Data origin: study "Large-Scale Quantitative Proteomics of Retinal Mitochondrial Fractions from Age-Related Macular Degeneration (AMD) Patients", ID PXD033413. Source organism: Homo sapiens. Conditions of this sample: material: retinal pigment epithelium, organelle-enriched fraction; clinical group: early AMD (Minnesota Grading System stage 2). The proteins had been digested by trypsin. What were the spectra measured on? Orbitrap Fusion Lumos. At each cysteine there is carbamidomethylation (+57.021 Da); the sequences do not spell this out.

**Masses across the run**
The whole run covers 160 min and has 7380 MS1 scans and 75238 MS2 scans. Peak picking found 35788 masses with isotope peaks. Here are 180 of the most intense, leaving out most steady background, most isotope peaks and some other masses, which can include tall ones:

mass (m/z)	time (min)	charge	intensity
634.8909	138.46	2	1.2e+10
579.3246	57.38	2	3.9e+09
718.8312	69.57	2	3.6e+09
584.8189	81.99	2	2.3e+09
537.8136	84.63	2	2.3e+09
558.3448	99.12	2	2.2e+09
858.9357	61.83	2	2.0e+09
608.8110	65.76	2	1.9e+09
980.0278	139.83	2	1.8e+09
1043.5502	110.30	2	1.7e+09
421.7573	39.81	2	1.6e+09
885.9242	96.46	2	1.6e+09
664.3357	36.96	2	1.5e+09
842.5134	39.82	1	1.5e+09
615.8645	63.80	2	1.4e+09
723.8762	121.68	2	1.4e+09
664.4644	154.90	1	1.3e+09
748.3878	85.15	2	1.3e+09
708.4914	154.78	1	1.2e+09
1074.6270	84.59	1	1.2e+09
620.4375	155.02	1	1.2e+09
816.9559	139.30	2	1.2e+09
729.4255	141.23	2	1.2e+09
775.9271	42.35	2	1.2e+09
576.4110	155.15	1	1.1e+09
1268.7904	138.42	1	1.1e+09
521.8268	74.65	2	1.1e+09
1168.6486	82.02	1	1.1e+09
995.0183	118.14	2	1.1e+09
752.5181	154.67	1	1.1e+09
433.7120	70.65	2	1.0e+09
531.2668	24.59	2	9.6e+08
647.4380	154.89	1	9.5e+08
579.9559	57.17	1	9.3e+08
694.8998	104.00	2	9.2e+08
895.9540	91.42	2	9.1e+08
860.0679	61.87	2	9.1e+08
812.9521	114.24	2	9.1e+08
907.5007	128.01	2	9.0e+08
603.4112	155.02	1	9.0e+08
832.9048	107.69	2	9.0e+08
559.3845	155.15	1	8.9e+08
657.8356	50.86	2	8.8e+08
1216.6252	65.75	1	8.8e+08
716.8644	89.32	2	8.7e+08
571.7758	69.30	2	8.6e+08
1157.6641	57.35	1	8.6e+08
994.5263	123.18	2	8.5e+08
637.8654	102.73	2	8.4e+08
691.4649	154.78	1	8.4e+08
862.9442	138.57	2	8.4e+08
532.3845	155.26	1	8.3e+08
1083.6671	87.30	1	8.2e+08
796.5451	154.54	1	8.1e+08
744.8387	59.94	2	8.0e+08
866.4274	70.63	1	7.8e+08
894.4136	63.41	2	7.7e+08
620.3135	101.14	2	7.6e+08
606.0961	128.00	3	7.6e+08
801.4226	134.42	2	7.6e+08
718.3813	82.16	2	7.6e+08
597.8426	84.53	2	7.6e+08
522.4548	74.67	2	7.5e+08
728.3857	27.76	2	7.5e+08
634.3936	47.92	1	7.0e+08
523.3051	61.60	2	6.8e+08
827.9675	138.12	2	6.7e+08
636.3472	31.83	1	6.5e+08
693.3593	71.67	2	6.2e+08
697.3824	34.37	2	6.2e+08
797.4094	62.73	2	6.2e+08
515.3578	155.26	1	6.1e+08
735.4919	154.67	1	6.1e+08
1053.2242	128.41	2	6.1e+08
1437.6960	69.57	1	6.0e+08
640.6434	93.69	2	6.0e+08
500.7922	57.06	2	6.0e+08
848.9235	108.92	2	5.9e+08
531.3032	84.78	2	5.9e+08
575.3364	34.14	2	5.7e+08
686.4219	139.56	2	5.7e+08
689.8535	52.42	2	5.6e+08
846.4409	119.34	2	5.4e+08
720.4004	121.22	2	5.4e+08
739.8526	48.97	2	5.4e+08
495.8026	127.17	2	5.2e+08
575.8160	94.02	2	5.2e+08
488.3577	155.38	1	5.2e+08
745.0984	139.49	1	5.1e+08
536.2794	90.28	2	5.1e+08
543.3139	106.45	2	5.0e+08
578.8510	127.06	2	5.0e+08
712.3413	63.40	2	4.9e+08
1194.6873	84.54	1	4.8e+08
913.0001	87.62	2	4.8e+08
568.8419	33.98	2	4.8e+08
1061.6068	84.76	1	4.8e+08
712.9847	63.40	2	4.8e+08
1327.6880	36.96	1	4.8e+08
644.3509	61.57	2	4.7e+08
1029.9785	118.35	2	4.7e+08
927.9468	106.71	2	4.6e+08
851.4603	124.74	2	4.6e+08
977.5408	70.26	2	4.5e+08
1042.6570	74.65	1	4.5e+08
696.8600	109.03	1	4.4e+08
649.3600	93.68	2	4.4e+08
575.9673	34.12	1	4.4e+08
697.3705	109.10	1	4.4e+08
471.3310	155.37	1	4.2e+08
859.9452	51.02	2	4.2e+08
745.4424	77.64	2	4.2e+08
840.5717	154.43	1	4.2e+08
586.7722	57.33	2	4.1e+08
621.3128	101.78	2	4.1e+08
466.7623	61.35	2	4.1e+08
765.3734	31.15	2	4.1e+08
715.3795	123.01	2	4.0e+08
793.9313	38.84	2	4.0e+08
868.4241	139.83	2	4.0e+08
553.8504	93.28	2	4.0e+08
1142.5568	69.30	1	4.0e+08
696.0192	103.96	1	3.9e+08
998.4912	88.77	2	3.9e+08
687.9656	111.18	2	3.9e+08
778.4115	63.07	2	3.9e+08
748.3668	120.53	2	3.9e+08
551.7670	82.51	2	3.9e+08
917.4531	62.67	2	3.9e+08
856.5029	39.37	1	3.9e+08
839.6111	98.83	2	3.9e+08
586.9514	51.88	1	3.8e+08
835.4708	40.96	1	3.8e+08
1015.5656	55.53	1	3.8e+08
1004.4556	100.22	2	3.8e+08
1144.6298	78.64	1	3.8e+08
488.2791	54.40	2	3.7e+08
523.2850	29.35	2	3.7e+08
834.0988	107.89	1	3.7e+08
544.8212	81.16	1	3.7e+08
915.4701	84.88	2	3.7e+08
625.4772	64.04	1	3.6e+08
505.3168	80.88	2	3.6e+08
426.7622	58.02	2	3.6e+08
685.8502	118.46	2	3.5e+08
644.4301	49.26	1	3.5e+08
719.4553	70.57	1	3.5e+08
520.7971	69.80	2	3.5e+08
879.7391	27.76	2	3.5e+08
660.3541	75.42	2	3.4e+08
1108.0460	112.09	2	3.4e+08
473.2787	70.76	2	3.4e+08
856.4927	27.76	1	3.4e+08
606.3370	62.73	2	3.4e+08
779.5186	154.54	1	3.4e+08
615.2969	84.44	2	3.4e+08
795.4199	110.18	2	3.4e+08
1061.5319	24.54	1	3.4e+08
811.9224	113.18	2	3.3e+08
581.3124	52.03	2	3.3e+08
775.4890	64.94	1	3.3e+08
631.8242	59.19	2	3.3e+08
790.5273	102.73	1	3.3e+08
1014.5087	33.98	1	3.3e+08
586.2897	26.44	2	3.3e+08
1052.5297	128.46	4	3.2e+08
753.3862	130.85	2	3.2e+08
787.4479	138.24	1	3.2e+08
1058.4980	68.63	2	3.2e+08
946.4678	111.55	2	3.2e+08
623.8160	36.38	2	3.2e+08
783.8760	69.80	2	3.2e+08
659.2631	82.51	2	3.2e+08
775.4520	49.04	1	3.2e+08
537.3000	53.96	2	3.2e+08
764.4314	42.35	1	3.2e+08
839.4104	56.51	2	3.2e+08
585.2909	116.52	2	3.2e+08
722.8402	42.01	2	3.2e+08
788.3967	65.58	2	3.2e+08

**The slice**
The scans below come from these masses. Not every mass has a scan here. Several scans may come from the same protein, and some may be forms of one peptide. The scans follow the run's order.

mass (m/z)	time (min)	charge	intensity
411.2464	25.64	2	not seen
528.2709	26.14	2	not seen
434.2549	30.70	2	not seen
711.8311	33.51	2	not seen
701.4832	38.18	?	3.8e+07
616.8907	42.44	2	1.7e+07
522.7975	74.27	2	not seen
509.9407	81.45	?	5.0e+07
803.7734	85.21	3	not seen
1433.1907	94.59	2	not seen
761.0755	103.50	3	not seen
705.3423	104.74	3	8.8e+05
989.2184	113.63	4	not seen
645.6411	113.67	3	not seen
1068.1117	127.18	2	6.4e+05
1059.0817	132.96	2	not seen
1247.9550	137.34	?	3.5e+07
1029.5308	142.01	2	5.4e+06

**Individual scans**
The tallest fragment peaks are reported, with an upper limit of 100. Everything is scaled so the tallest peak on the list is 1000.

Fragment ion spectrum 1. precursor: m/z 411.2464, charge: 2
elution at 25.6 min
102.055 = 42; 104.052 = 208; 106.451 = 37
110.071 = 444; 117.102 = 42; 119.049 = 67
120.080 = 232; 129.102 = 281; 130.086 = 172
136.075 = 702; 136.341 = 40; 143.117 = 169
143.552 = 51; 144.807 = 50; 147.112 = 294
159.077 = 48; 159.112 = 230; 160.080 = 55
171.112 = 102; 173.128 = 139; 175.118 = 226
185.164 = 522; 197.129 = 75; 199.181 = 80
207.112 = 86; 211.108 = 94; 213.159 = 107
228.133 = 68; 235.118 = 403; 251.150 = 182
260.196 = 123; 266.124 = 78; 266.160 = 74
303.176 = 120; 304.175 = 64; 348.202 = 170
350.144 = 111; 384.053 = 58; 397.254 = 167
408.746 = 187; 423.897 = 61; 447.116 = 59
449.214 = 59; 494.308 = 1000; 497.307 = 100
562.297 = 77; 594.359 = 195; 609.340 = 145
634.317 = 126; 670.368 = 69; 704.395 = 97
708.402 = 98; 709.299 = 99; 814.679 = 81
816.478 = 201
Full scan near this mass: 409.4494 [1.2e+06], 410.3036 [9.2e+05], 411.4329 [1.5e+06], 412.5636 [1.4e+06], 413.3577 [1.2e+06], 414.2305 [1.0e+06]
Match: IVDPHIK
Confidence in the match: firm, 99%
Other contenders: nothing close
From: Neutral alpha-glucosidase AB (GANAB, Q14697)
Fragment ions:
y4	494.308
a2	185.164
immonium H	110.071
y1	147.112
y1-H2O	129.102
y1-NH3	130.086
PHI internal	348.202
y3	397.254
y5	609.340
y2	260.196
DPH internal	350.144
b2	213.159
y6	708.402
b5	562.297
VDPH internal	449.214

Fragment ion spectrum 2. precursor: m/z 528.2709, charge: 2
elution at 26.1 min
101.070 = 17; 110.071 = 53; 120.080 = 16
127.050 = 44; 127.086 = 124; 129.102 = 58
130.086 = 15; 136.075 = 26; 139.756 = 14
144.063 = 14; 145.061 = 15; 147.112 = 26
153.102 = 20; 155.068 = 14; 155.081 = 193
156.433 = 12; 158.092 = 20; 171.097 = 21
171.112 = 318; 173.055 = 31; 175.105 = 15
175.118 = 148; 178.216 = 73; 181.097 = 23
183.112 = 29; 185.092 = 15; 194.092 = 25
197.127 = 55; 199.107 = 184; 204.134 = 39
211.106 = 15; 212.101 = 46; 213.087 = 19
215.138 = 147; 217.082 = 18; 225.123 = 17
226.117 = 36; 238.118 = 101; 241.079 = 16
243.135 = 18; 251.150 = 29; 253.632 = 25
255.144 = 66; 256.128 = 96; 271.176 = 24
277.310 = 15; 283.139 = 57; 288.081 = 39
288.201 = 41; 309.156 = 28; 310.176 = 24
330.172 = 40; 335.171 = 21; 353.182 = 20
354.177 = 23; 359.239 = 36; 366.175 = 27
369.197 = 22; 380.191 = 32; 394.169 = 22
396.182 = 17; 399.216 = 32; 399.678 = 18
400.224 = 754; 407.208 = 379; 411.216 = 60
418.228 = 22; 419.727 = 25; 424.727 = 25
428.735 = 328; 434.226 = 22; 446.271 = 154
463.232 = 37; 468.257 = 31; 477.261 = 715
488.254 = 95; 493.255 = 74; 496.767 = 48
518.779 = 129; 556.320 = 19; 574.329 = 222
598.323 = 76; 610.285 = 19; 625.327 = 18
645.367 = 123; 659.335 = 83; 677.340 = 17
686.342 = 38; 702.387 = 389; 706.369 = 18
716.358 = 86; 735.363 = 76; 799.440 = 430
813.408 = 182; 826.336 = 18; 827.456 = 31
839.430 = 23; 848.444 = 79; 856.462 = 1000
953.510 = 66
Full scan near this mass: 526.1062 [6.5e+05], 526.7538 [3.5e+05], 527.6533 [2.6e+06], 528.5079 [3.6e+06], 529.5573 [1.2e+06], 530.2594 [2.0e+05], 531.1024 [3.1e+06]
Match: ELPGPQTEGK
Confidence in the match: good, 90%
Other contenders: nothing close
From: Phosphoprotein associated with glycosphingolipid-enriched microdomains 1 (PAG1, Q9NWQ8)
Fragment ions:
y8²⁺	407.208
y8	813.408
a2	215.138
y7	716.358
y6	659.335
y1-H2O	129.102
y6²⁺	330.172
y2	204.134
y1	147.112
y4	434.226
b2	243.135
immonium Q	101.070
b2-H2O	225.123
y1-NH3	130.086
Probable co-eluting peptide: TPGPGAQSALR, charge 2, m/z 527.78; its peaks: y1 175.118, b2 199.107, b3 256.128, y2 288.201, b4 353.182, y3 359.239, y4 446.271, y5 574.329, y6 645.367, y7 702.387, y8 799.440, y9 856.462, y10 953.510

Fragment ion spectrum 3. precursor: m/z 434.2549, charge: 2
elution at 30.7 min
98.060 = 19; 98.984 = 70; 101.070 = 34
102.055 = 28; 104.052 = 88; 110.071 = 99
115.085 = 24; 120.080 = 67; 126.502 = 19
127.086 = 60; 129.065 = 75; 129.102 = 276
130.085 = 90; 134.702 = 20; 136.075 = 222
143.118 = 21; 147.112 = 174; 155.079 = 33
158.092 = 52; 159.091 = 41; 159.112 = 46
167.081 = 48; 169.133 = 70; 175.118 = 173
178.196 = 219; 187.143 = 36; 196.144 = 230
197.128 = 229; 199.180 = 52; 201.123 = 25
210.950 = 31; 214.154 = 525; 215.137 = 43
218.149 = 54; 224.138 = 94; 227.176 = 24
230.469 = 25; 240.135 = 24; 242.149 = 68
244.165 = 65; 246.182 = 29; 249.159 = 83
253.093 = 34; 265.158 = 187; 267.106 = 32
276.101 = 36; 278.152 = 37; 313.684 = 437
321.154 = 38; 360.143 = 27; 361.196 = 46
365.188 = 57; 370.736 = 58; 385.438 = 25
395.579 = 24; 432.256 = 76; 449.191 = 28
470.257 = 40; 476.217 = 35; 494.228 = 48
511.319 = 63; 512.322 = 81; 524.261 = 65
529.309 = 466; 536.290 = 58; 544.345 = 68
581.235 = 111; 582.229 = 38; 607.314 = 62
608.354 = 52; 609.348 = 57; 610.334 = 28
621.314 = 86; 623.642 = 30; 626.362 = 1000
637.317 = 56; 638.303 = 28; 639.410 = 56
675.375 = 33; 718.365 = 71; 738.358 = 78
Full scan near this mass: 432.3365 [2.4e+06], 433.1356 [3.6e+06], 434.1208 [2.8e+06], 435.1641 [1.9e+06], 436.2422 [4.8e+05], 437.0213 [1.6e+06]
Match: QLPPSVAR
Confidence in the match: good, 90%
Other contenders: nothing close
From: Ubiquinone biosynthesis monooxygenase COQ6, mitochondrial (COQ6, Q9Y2Z9)
Fragment ions:
y6	626.362
a2	214.154
y5	529.309
y6²⁺	313.684
y5²⁺	265.158
y1	175.118
b2-H2O	224.138
y4	432.256
b2	242.149
y6-H2O	608.354
y1-NH3	158.092
a1	101.070
b7-H2O	675.375

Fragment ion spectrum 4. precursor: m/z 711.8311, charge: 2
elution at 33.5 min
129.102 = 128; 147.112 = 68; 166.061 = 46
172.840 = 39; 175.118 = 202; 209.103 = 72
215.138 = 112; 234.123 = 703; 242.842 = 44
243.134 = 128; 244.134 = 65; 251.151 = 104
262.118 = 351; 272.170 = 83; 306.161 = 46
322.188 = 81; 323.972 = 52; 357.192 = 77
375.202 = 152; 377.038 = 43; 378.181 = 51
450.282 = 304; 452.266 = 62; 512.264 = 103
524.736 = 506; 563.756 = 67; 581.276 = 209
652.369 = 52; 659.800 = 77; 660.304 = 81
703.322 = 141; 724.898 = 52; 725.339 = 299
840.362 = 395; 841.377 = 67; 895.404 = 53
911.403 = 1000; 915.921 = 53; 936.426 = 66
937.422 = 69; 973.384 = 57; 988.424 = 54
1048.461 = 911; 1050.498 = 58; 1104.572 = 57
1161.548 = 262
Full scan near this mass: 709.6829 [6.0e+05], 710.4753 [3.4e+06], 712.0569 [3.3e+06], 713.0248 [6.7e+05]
Match: NFLHADCDKFR
Confidence in the match: firm, 99%
Other contenders: nothing close
From: Endoplasmic reticulum resident protein 44 (ERP44, Q9BS26)
Fragment ions:
y7	911.403
y8	1048.461
a2	234.123
y8²⁺	524.736
y6	840.362
b2	262.118
y3	450.282
y5	725.339
y9	1161.548
y9²⁺	581.276
y1	175.118
b3	375.202
precursor-NH3²⁺	703.322
LH internal	251.151
b4	512.264
y2	322.188
b3-H2O	357.192
HA internal	209.103
b8	973.384

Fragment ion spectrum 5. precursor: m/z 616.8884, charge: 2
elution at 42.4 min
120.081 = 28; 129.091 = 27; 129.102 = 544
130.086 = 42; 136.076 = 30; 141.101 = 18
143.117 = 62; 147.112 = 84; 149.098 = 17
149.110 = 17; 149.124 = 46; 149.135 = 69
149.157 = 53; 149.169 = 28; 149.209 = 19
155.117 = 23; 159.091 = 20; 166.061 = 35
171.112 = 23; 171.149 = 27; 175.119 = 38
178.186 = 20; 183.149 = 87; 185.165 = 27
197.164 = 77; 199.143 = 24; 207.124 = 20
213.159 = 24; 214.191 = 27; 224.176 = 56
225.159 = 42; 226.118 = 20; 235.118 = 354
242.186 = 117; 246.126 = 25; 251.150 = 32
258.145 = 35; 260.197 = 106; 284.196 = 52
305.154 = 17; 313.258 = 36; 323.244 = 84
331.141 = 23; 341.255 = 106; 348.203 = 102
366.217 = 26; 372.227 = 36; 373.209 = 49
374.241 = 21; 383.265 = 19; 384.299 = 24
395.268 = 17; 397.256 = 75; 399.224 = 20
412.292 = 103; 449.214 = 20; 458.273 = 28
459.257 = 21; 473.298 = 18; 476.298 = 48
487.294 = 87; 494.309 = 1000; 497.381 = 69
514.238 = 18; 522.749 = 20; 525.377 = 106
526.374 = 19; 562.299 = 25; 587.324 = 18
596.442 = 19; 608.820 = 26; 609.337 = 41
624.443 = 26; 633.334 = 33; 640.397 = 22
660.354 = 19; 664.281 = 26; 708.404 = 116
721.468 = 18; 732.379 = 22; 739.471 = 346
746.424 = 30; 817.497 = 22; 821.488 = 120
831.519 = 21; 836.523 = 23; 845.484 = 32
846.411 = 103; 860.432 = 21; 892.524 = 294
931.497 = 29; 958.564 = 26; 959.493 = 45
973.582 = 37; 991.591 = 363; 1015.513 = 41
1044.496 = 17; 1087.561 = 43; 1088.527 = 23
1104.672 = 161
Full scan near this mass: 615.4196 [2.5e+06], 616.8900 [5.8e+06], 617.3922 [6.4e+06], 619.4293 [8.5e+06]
Compared with scan 1, this peptide measures about 411.28 Da heavier. Shared peaks include that scan's y1, y2, y3, y4, y5 and y6. Shifted by that mass: that scan's b2 to 624.443 (b6 here), b5 to 973.582 (b9 here).
Match: KLVAIVDPHIK
Confidence in the match: firm, 99%
Other contenders: nothing close
From: Neutral alpha-glucosidase AB (GANAB, Q14697)
Fragment ions:
y4	494.309
y1-H2O	129.102
y9	991.591
PH internal	235.118
b7	739.471
y8	892.524
y10	1104.672
y7	821.488
b2	242.186
y6	708.404
b5	525.377
b3	341.255
y2	260.197
b4	412.292
PHI internal	348.203
b9²⁺	487.294
y1	147.112
b3-H2O	323.244
y3	397.256
a5	497.381
VA-CO internal	143.117
b2-H2O	224.176
LVA internal	284.196
y4-H2O	476.298
y1-NH3	130.086
b2-NH3	225.159
y5	609.337
b9	973.582
a3	313.258
HI internal	251.150
LV-CO internal	185.165
a2	214.191
b6	624.443
LV internal	213.159
a4	384.299
VA internal	171.112
b8	836.523
AIVD internal	399.224
VDPH internal	449.214
PH-CO internal	207.124
VAIV internal	383.265
b4-NH3	395.268

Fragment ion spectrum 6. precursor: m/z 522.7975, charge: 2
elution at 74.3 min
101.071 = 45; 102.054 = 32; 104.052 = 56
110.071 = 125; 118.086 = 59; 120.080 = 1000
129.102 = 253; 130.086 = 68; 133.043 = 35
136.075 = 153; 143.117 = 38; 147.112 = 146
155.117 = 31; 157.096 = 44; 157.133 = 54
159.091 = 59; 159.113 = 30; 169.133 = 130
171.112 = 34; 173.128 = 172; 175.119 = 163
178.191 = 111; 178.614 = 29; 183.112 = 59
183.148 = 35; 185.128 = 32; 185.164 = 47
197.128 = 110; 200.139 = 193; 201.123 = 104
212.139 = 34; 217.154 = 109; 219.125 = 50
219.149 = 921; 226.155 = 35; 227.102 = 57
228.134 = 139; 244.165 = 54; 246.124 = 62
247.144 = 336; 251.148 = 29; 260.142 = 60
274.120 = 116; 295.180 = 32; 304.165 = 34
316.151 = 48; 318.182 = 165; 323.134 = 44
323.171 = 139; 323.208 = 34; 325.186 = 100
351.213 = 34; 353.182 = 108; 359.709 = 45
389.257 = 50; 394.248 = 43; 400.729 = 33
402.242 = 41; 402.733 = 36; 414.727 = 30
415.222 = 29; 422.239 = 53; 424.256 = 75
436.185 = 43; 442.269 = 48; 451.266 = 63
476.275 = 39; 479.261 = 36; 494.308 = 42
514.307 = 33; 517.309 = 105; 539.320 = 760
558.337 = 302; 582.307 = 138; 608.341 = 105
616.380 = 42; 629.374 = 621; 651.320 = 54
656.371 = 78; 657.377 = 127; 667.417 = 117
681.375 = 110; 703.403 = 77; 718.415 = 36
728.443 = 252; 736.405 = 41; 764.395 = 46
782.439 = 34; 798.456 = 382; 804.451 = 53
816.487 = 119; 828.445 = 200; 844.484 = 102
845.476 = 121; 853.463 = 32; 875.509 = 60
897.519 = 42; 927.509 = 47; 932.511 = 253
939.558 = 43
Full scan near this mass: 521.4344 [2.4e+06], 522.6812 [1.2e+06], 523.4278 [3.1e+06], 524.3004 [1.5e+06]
Match: FVMKPPQVV
Confidence in the match: firm, 99%
Other contenders: nothing close
From: Eukaryotic translation initiation factor 2 subunit 2 (EIF2S2, P20042)
Fragment ions:
immonium F	120.080
a2	219.149
y5	539.320
y7	798.456
b2	247.144
b7	828.445
PPQ internal	323.171
y6	667.417
y2	217.154
PQV internal	325.186
y4-H2O	424.256
KPPQ internal	451.266
y1	118.086
immonium M	104.052
PPQV internal	422.239
y4	442.269
b8	927.509
immonium Q	101.071
y8	897.519
KPP internal	323.208
b7²⁺	414.727

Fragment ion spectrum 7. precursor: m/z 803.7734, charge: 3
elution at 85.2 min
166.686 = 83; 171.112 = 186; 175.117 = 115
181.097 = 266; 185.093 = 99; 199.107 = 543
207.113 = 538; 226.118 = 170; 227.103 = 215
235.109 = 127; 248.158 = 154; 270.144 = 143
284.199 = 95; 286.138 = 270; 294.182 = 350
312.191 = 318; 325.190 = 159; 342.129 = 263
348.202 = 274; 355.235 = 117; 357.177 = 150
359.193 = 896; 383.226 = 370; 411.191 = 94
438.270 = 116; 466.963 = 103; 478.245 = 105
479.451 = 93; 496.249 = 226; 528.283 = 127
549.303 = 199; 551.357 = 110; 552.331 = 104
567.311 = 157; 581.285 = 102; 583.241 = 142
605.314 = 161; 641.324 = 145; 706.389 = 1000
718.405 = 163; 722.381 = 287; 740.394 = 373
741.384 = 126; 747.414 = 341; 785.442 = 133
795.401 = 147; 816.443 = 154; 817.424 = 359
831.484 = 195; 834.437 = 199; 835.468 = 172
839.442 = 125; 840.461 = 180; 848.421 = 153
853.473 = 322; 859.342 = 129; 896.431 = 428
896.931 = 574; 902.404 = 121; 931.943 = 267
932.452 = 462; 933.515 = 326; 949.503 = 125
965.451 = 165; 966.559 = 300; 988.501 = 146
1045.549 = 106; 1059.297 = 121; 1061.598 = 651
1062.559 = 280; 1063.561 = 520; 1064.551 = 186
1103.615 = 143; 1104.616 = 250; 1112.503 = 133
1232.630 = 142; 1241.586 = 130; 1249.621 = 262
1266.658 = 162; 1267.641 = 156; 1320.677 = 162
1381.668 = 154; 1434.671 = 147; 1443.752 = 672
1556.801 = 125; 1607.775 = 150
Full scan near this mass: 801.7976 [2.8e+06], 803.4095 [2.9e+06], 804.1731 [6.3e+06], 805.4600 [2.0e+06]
Match: KESAPQVLLPEEEKIIVEETK
Confidence in the match: good, 90%
Other contenders: nothing close
From: Isoform 1 of Rho guanine nucleotide exchange factor 7 (ARHGEF7, Q14155-1) (or a close relative)
Fragment ions:
y3-H2O	359.193
y12	1443.752
b7	740.394
b8	853.473
b9	966.559
y12²⁺	722.381
b5-NH3	496.249
y7	831.484
y14²⁺	835.468
y6	718.405
y5	605.314
y2	248.158
b6	641.324
PQVL internal	438.270
PQVLL internal	551.357
Probable co-eluting peptide: YAPTIAPSPEDGFEVQPLHPDK, charge 3, m/z 803.39; its peaks: b2 235.109, y6 706.389, y8 933.515, y9 1062.559, y12 1381.668, y14 1607.775

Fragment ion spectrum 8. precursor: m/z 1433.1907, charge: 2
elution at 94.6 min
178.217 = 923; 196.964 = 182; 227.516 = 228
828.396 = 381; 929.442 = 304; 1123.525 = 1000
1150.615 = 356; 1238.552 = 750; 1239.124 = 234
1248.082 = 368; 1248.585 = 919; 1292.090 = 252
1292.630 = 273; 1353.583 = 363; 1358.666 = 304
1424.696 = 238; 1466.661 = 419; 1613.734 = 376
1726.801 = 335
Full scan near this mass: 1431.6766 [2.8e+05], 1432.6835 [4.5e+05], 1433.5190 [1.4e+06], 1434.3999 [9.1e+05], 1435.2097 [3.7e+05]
Match: VALSPQGTAQGELFLDDGHTFNYQTR
Confidence in the match: good, 90%
Other contenders: nothing close
From: Neutral alpha-glucosidase AB (GANAB, Q14697)
Fragment ions:
y9	1123.525
y22²⁺ M+1	1248.585
y10	1238.552
y12	1466.661
y6	828.396
y13	1613.734
y22²⁺	1248.082
y11	1353.583
y14	1726.801
y7	929.442
precursor-NH3²⁺	1424.696

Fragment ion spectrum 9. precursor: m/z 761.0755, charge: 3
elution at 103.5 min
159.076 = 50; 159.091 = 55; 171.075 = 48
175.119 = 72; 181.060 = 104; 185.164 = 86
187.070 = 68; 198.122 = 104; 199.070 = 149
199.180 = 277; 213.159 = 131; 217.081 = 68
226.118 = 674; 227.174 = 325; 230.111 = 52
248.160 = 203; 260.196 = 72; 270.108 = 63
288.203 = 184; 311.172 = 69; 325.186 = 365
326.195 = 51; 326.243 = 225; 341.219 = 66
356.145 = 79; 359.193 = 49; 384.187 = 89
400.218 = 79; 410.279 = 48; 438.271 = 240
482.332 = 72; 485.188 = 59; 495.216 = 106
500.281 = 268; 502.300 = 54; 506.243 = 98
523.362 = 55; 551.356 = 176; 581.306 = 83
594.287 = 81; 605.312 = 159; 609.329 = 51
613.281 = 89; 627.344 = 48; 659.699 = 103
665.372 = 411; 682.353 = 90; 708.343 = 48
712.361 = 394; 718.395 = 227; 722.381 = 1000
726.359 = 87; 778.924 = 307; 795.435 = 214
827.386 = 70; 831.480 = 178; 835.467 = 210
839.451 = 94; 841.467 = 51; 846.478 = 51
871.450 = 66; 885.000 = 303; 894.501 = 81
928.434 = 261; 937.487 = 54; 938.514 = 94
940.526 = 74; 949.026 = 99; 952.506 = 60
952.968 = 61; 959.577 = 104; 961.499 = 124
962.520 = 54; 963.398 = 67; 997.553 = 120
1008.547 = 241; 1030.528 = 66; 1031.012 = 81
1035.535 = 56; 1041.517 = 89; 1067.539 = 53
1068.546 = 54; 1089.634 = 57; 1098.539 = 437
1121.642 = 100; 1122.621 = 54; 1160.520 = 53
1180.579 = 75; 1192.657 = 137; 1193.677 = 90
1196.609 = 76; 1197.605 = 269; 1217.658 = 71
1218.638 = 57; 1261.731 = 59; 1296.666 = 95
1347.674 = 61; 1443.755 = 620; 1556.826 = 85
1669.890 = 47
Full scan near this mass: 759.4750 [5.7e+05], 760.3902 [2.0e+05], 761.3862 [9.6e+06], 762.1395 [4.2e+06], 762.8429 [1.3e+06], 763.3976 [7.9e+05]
Compared with scan 7, this peptide measures about 128.09 Da lighter. The peaks in common include scan 7's y2, y5, y6, y7, y12, y12²⁺ and y14²⁺.
Match: ESAPQVLLPEEEKIIVEETK
Confidence in the match: firm, 99%
Other contenders: nothing close
From: Isoform 1 of Rho guanine nucleotide exchange factor 7 (ARHGEF7, Q14155-1) (or a close relative)
Fragment ions:
y12²⁺	722.381
y12	1443.755
y17³⁺	665.372
PQV internal	325.186
y13²⁺	778.924
y15²⁺	885.000
PQVL internal	438.271
y6	718.395
VLL internal	326.243
y14²⁺	835.467
y2	248.160
y7	831.480
PQVLL internal	551.356
y5	605.312
b2-H2O	199.070
y17²⁺	997.553
b5-H2O	495.216
y8	959.577
y16²⁺	949.026
y4	506.243
PEEEK internal	613.281
SAPQ internal	384.187
y13	1556.826
b6-H2O	594.287
PEE internal	356.145
y10	1217.658
b2	217.081
QVL internal	341.219
b3-H2O	270.108
PEEE internal	485.188
y10²⁺	609.329
y3-H2O	359.193

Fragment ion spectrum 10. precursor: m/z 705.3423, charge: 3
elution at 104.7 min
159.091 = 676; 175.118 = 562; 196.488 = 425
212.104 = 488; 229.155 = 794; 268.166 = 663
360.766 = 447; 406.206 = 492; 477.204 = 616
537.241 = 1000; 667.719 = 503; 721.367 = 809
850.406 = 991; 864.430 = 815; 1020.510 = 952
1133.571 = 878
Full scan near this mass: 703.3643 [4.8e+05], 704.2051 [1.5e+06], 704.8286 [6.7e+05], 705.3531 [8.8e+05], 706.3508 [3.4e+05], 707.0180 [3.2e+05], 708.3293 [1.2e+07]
Match: EGAESLEQHLGLEALMSSGR
Confidence in the match: good, 90%
Other contenders: nothing close
From: Sestrin-2 (SESN2, P58004)
Fragment ions:
y5	537.241
y8	850.406
y10	1020.510
y16²⁺	864.430
y7	721.367
y1	175.118
y4	406.206

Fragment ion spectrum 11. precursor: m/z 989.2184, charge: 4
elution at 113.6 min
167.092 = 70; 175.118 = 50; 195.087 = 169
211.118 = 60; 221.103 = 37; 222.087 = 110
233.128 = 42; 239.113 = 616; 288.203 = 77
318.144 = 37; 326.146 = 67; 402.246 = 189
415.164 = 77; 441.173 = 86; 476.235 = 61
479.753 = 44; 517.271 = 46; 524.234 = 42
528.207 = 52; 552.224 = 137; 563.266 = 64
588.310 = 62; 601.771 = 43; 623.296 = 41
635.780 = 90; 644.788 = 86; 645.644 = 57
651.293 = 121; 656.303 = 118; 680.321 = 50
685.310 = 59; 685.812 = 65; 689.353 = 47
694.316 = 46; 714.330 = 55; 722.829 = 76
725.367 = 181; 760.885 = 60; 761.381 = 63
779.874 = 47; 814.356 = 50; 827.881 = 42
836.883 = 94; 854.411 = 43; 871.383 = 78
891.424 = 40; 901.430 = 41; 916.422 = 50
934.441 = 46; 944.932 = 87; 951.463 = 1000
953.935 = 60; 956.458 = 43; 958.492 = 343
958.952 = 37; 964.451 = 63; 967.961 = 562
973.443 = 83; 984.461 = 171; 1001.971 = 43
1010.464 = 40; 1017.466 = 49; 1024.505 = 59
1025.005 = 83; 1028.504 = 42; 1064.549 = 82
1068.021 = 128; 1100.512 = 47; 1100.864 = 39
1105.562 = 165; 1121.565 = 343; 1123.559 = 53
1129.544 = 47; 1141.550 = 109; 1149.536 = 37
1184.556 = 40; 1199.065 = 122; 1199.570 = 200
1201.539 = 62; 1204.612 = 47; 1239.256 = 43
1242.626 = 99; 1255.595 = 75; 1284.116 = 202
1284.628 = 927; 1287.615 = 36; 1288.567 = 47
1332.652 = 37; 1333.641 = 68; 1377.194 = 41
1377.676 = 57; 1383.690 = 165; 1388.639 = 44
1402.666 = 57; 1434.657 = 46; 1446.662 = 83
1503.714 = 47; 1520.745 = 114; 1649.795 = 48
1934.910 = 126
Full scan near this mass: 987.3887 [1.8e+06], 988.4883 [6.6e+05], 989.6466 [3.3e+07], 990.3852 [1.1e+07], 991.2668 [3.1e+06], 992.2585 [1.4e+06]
Match: THSDSKPYGPMSVGLDFSLPGMEHVYGIPEHADNLR
Confidence in the match: firm, 99%
Other contenders: nothing close
From: Neutral alpha-glucosidase AB (GANAB, Q14697)
Fragment ions:
y8	951.463
y11	1284.628
b2	239.113
y17²⁺	967.961
y10	1121.565
y23²⁺	1284.116
y21²⁺ M+1	1199.570
y3	402.246
y6	725.367
y12	1383.690
PGMEH internal	552.224
y19²⁺	1068.021
y17	1934.910
y21²⁺	1199.065
PGMEHV internal	651.293
b6	656.303
y13	1520.745
y20²⁺	1141.550
b16²⁺	836.883
b12-H2O²⁺	635.780
b18-H2O²⁺	944.932
b4	441.173
b12²⁺	644.788
b9	973.443
y18²⁺ M+1	1025.005
y9	1064.549
y2	288.203
PGME internal	415.164
b14²⁺	722.829
y22²⁺	1255.595
y24²⁺	1333.641
b3	326.146
b13-NH3²⁺	685.812
y20³⁺	761.381
y5	588.310
b11	1201.539
y8²⁺	476.235
a2	211.118
b18²⁺	953.935
y13²⁺	760.885
b13-H2O²⁺	685.310
y18²⁺	1024.505
y17³⁺	645.644
b5	528.207
b8	916.422
y1	175.118
y14	1649.795
b12	1288.567
y13-NH3	1503.714
y8-NH3	934.441
y4	517.271
b13²⁺	694.316
y34³⁺	1239.256
b19-NH3²⁺	1001.971
y7	854.411
b16-H2O²⁺	827.881
b19²⁺	1010.464
b2-H2O	221.103
PYG internal	318.144
y17-H2O²⁺	958.952
Probable co-eluting peptide: DLLNRVDSDTLCTEEVFPTAGAGTDLR, charge 3, m/z 989.14; its peaks: y7 689.353, y10 958.492, b9 1028.504, y11 1105.562, b10 1129.544, b11 1242.626, b12 1402.666

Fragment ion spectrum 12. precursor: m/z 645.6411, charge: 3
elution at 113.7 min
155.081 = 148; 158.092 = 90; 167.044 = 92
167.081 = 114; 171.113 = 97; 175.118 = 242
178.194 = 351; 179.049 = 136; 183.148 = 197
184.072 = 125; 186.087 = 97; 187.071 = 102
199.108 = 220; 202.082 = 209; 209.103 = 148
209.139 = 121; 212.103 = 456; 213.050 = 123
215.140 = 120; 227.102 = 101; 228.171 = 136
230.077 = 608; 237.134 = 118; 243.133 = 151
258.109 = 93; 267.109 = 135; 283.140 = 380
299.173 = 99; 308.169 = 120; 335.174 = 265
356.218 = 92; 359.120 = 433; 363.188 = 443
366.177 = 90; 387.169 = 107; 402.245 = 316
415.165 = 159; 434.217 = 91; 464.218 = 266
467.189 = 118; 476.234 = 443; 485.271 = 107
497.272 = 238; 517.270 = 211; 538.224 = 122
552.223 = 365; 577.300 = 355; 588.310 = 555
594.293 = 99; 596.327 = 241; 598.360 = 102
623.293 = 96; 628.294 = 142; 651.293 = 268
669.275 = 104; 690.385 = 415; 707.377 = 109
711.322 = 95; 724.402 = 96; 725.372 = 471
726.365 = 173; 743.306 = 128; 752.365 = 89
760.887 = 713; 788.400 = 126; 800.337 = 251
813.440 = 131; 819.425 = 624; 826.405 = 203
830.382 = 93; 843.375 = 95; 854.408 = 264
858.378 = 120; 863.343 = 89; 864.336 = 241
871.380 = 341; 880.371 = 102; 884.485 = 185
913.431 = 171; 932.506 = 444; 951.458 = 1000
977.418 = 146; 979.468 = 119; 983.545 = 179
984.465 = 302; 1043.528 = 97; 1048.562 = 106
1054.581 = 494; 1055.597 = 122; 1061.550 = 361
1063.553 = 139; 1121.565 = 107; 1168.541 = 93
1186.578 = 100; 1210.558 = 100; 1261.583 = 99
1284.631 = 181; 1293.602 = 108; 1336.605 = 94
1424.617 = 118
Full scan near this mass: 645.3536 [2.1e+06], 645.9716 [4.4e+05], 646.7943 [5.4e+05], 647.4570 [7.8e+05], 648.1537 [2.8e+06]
Relative to scan 11, the neutral mass is about 2018.94 Da lighter. Shared peaks include that scan's y5, y6, y7, y8, y8²⁺, y10, y11 and y13²⁺.
Match: PGMEHVYGIPEHADNLR
Confidence in the match: firm, 99%
Other contenders: nothing close
From: Neutral alpha-glucosidase AB (GANAB, Q14697)
Fragment ions:
y8	951.458
y13²⁺	760.887
y5	588.310
y6	725.372
y8²⁺	476.234
y6²⁺	363.188
b5	552.223
b8	871.380
y3	402.245
b9	984.465
b6	651.293
y7	854.408
y1	175.118
y4	517.270
y11	1284.631
b4	415.165
b2	155.081
a4	387.169
y10	1121.565
b11	1210.558
a6	623.293
y1-NH3	158.092
EHV internal	366.177
y13-NH3²⁺	752.365

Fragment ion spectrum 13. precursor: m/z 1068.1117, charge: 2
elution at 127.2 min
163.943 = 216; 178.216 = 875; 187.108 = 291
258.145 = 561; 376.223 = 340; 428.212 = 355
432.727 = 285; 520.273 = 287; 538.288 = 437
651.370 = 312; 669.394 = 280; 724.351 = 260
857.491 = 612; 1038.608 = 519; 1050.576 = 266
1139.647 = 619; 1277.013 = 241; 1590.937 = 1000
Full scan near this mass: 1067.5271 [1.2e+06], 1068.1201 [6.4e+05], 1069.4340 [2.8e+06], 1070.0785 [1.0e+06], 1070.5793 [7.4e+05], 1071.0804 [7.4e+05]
Match: SVAVSTPAGLITPIVFNAHIK
Confidence in the match: good, 90%
Other contenders: nothing close
From: Dihydrolipoyllysine-residue acetyltransferase component of pyruvate dehydrogenase complex, mitochondrial (DLAT, P10515)
Fragment ions:
y15	1590.937
y10	1139.647
b3	258.145
y9	1038.608
b2	187.108

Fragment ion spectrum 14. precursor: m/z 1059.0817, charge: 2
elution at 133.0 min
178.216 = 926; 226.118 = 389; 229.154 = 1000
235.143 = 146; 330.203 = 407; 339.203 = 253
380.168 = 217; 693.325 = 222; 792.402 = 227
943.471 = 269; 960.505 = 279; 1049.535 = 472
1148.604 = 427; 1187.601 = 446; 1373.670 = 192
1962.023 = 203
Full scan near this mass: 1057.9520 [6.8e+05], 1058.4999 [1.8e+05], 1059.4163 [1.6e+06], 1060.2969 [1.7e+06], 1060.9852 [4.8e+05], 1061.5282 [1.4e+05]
Match: QNHVVDVSVAVSTPAGLITPI
Confidence in the match: good, 90%
Other contenders: nothing close
From: Dihydrolipoyllysine-residue acetyltransferase component of pyruvate dehydrogenase complex, mitochondrial (DLAT, P10515)
Fragment ions:
y2	229.154
b10	1049.535
b11	1148.604
y3	330.203
PAG internal	226.118
PAGL internal	339.203
b7	792.402
b6	693.325
b3	380.168

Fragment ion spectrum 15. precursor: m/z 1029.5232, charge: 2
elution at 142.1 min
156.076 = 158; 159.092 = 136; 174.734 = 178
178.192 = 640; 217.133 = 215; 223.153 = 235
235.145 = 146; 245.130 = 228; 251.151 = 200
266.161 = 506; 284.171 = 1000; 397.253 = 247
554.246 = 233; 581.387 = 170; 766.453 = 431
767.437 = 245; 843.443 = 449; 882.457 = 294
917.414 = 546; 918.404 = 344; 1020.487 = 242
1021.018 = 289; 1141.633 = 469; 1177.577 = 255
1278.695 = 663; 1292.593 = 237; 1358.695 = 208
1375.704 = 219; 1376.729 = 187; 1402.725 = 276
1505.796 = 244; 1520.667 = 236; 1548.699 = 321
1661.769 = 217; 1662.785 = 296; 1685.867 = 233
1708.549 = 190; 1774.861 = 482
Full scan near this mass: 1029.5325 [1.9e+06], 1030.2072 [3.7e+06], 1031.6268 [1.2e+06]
Match: IHRSPLCEYMINFIHK
Confidence in the match: tentative, 60%
Other contenders: something else, tentative, 40%
From: Transcriptional enhancer factor TEF-3 (TEAD4, Q15561), if the peptide is right
Fragment ions:
y2	284.171
y2-H2O	266.161
b14	1774.861
b13 M+1	1662.785
precursor-NH3²⁺	1021.018
y9-NH3	1177.577
y3	397.253
a2	223.153
b13	1661.769
b2	251.151

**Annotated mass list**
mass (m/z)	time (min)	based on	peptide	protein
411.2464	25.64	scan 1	IVDPHIK	GANAB
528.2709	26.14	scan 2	ELPGPQTEGK	PAG1
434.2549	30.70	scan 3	QLPPSVAR	COQ6
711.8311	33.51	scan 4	NFLHADCDKFR	ERP44
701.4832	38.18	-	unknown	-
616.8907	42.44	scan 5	KLVAIVDPHIK	GANAB
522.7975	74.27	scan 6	FVMKPPQVV	EIF2S2
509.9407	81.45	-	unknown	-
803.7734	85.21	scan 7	KESAPQVLLPEEEKIIVEETK	ARHGEF7 (or a close relative)
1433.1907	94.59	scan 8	VALSPQGTAQGELFLDDGHTFNYQTR	GANAB
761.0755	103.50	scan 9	ESAPQVLLPEEEKIIVEETK	ARHGEF7 (or a close relative)
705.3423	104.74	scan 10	EGAESLEQHLGLEALMSSGR	SESN2
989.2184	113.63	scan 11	THSDSKPYGPMSVGLDFSLPGMEHVYGIPEHADNLR	GANAB
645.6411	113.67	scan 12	PGMEHVYGIPEHADNLR	GANAB
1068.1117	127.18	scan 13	SVAVSTPAGLITPIVFNAHIK	DLAT
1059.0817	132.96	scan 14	QNHVVDVSVAVSTPAGLITPI	DLAT
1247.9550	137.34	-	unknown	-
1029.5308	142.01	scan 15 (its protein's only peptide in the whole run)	IHRSPLCEYMINFIHK (uncertain)	TEAD4, if the peptide is right (rests on one peptide)

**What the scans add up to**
- Scans 1, 5, 8, 11 and 12: 5 peptides of Neutral alpha-glucosidase AB (GANAB, Q14697). These scans cover residues 232-267, 462-472 and 832-857 of its 944 residues.
- Scans 7 and 9: 2 peptides of Isoform 1 of Rho guanine nucleotide exchange factor 7 (ARHGEF7, Q14155-1). These scans cover residues 558-578 of its 646 residues. Each could also come from a close relative.
- Scans 13 and 14: 2 peptides of Dihydrolipoyllysine-residue acetyltransferase component of pyruvate dehydrogenase complex, mitochondrial (DLAT, P10515). These scans cover residues 505-532 of its 647 residues.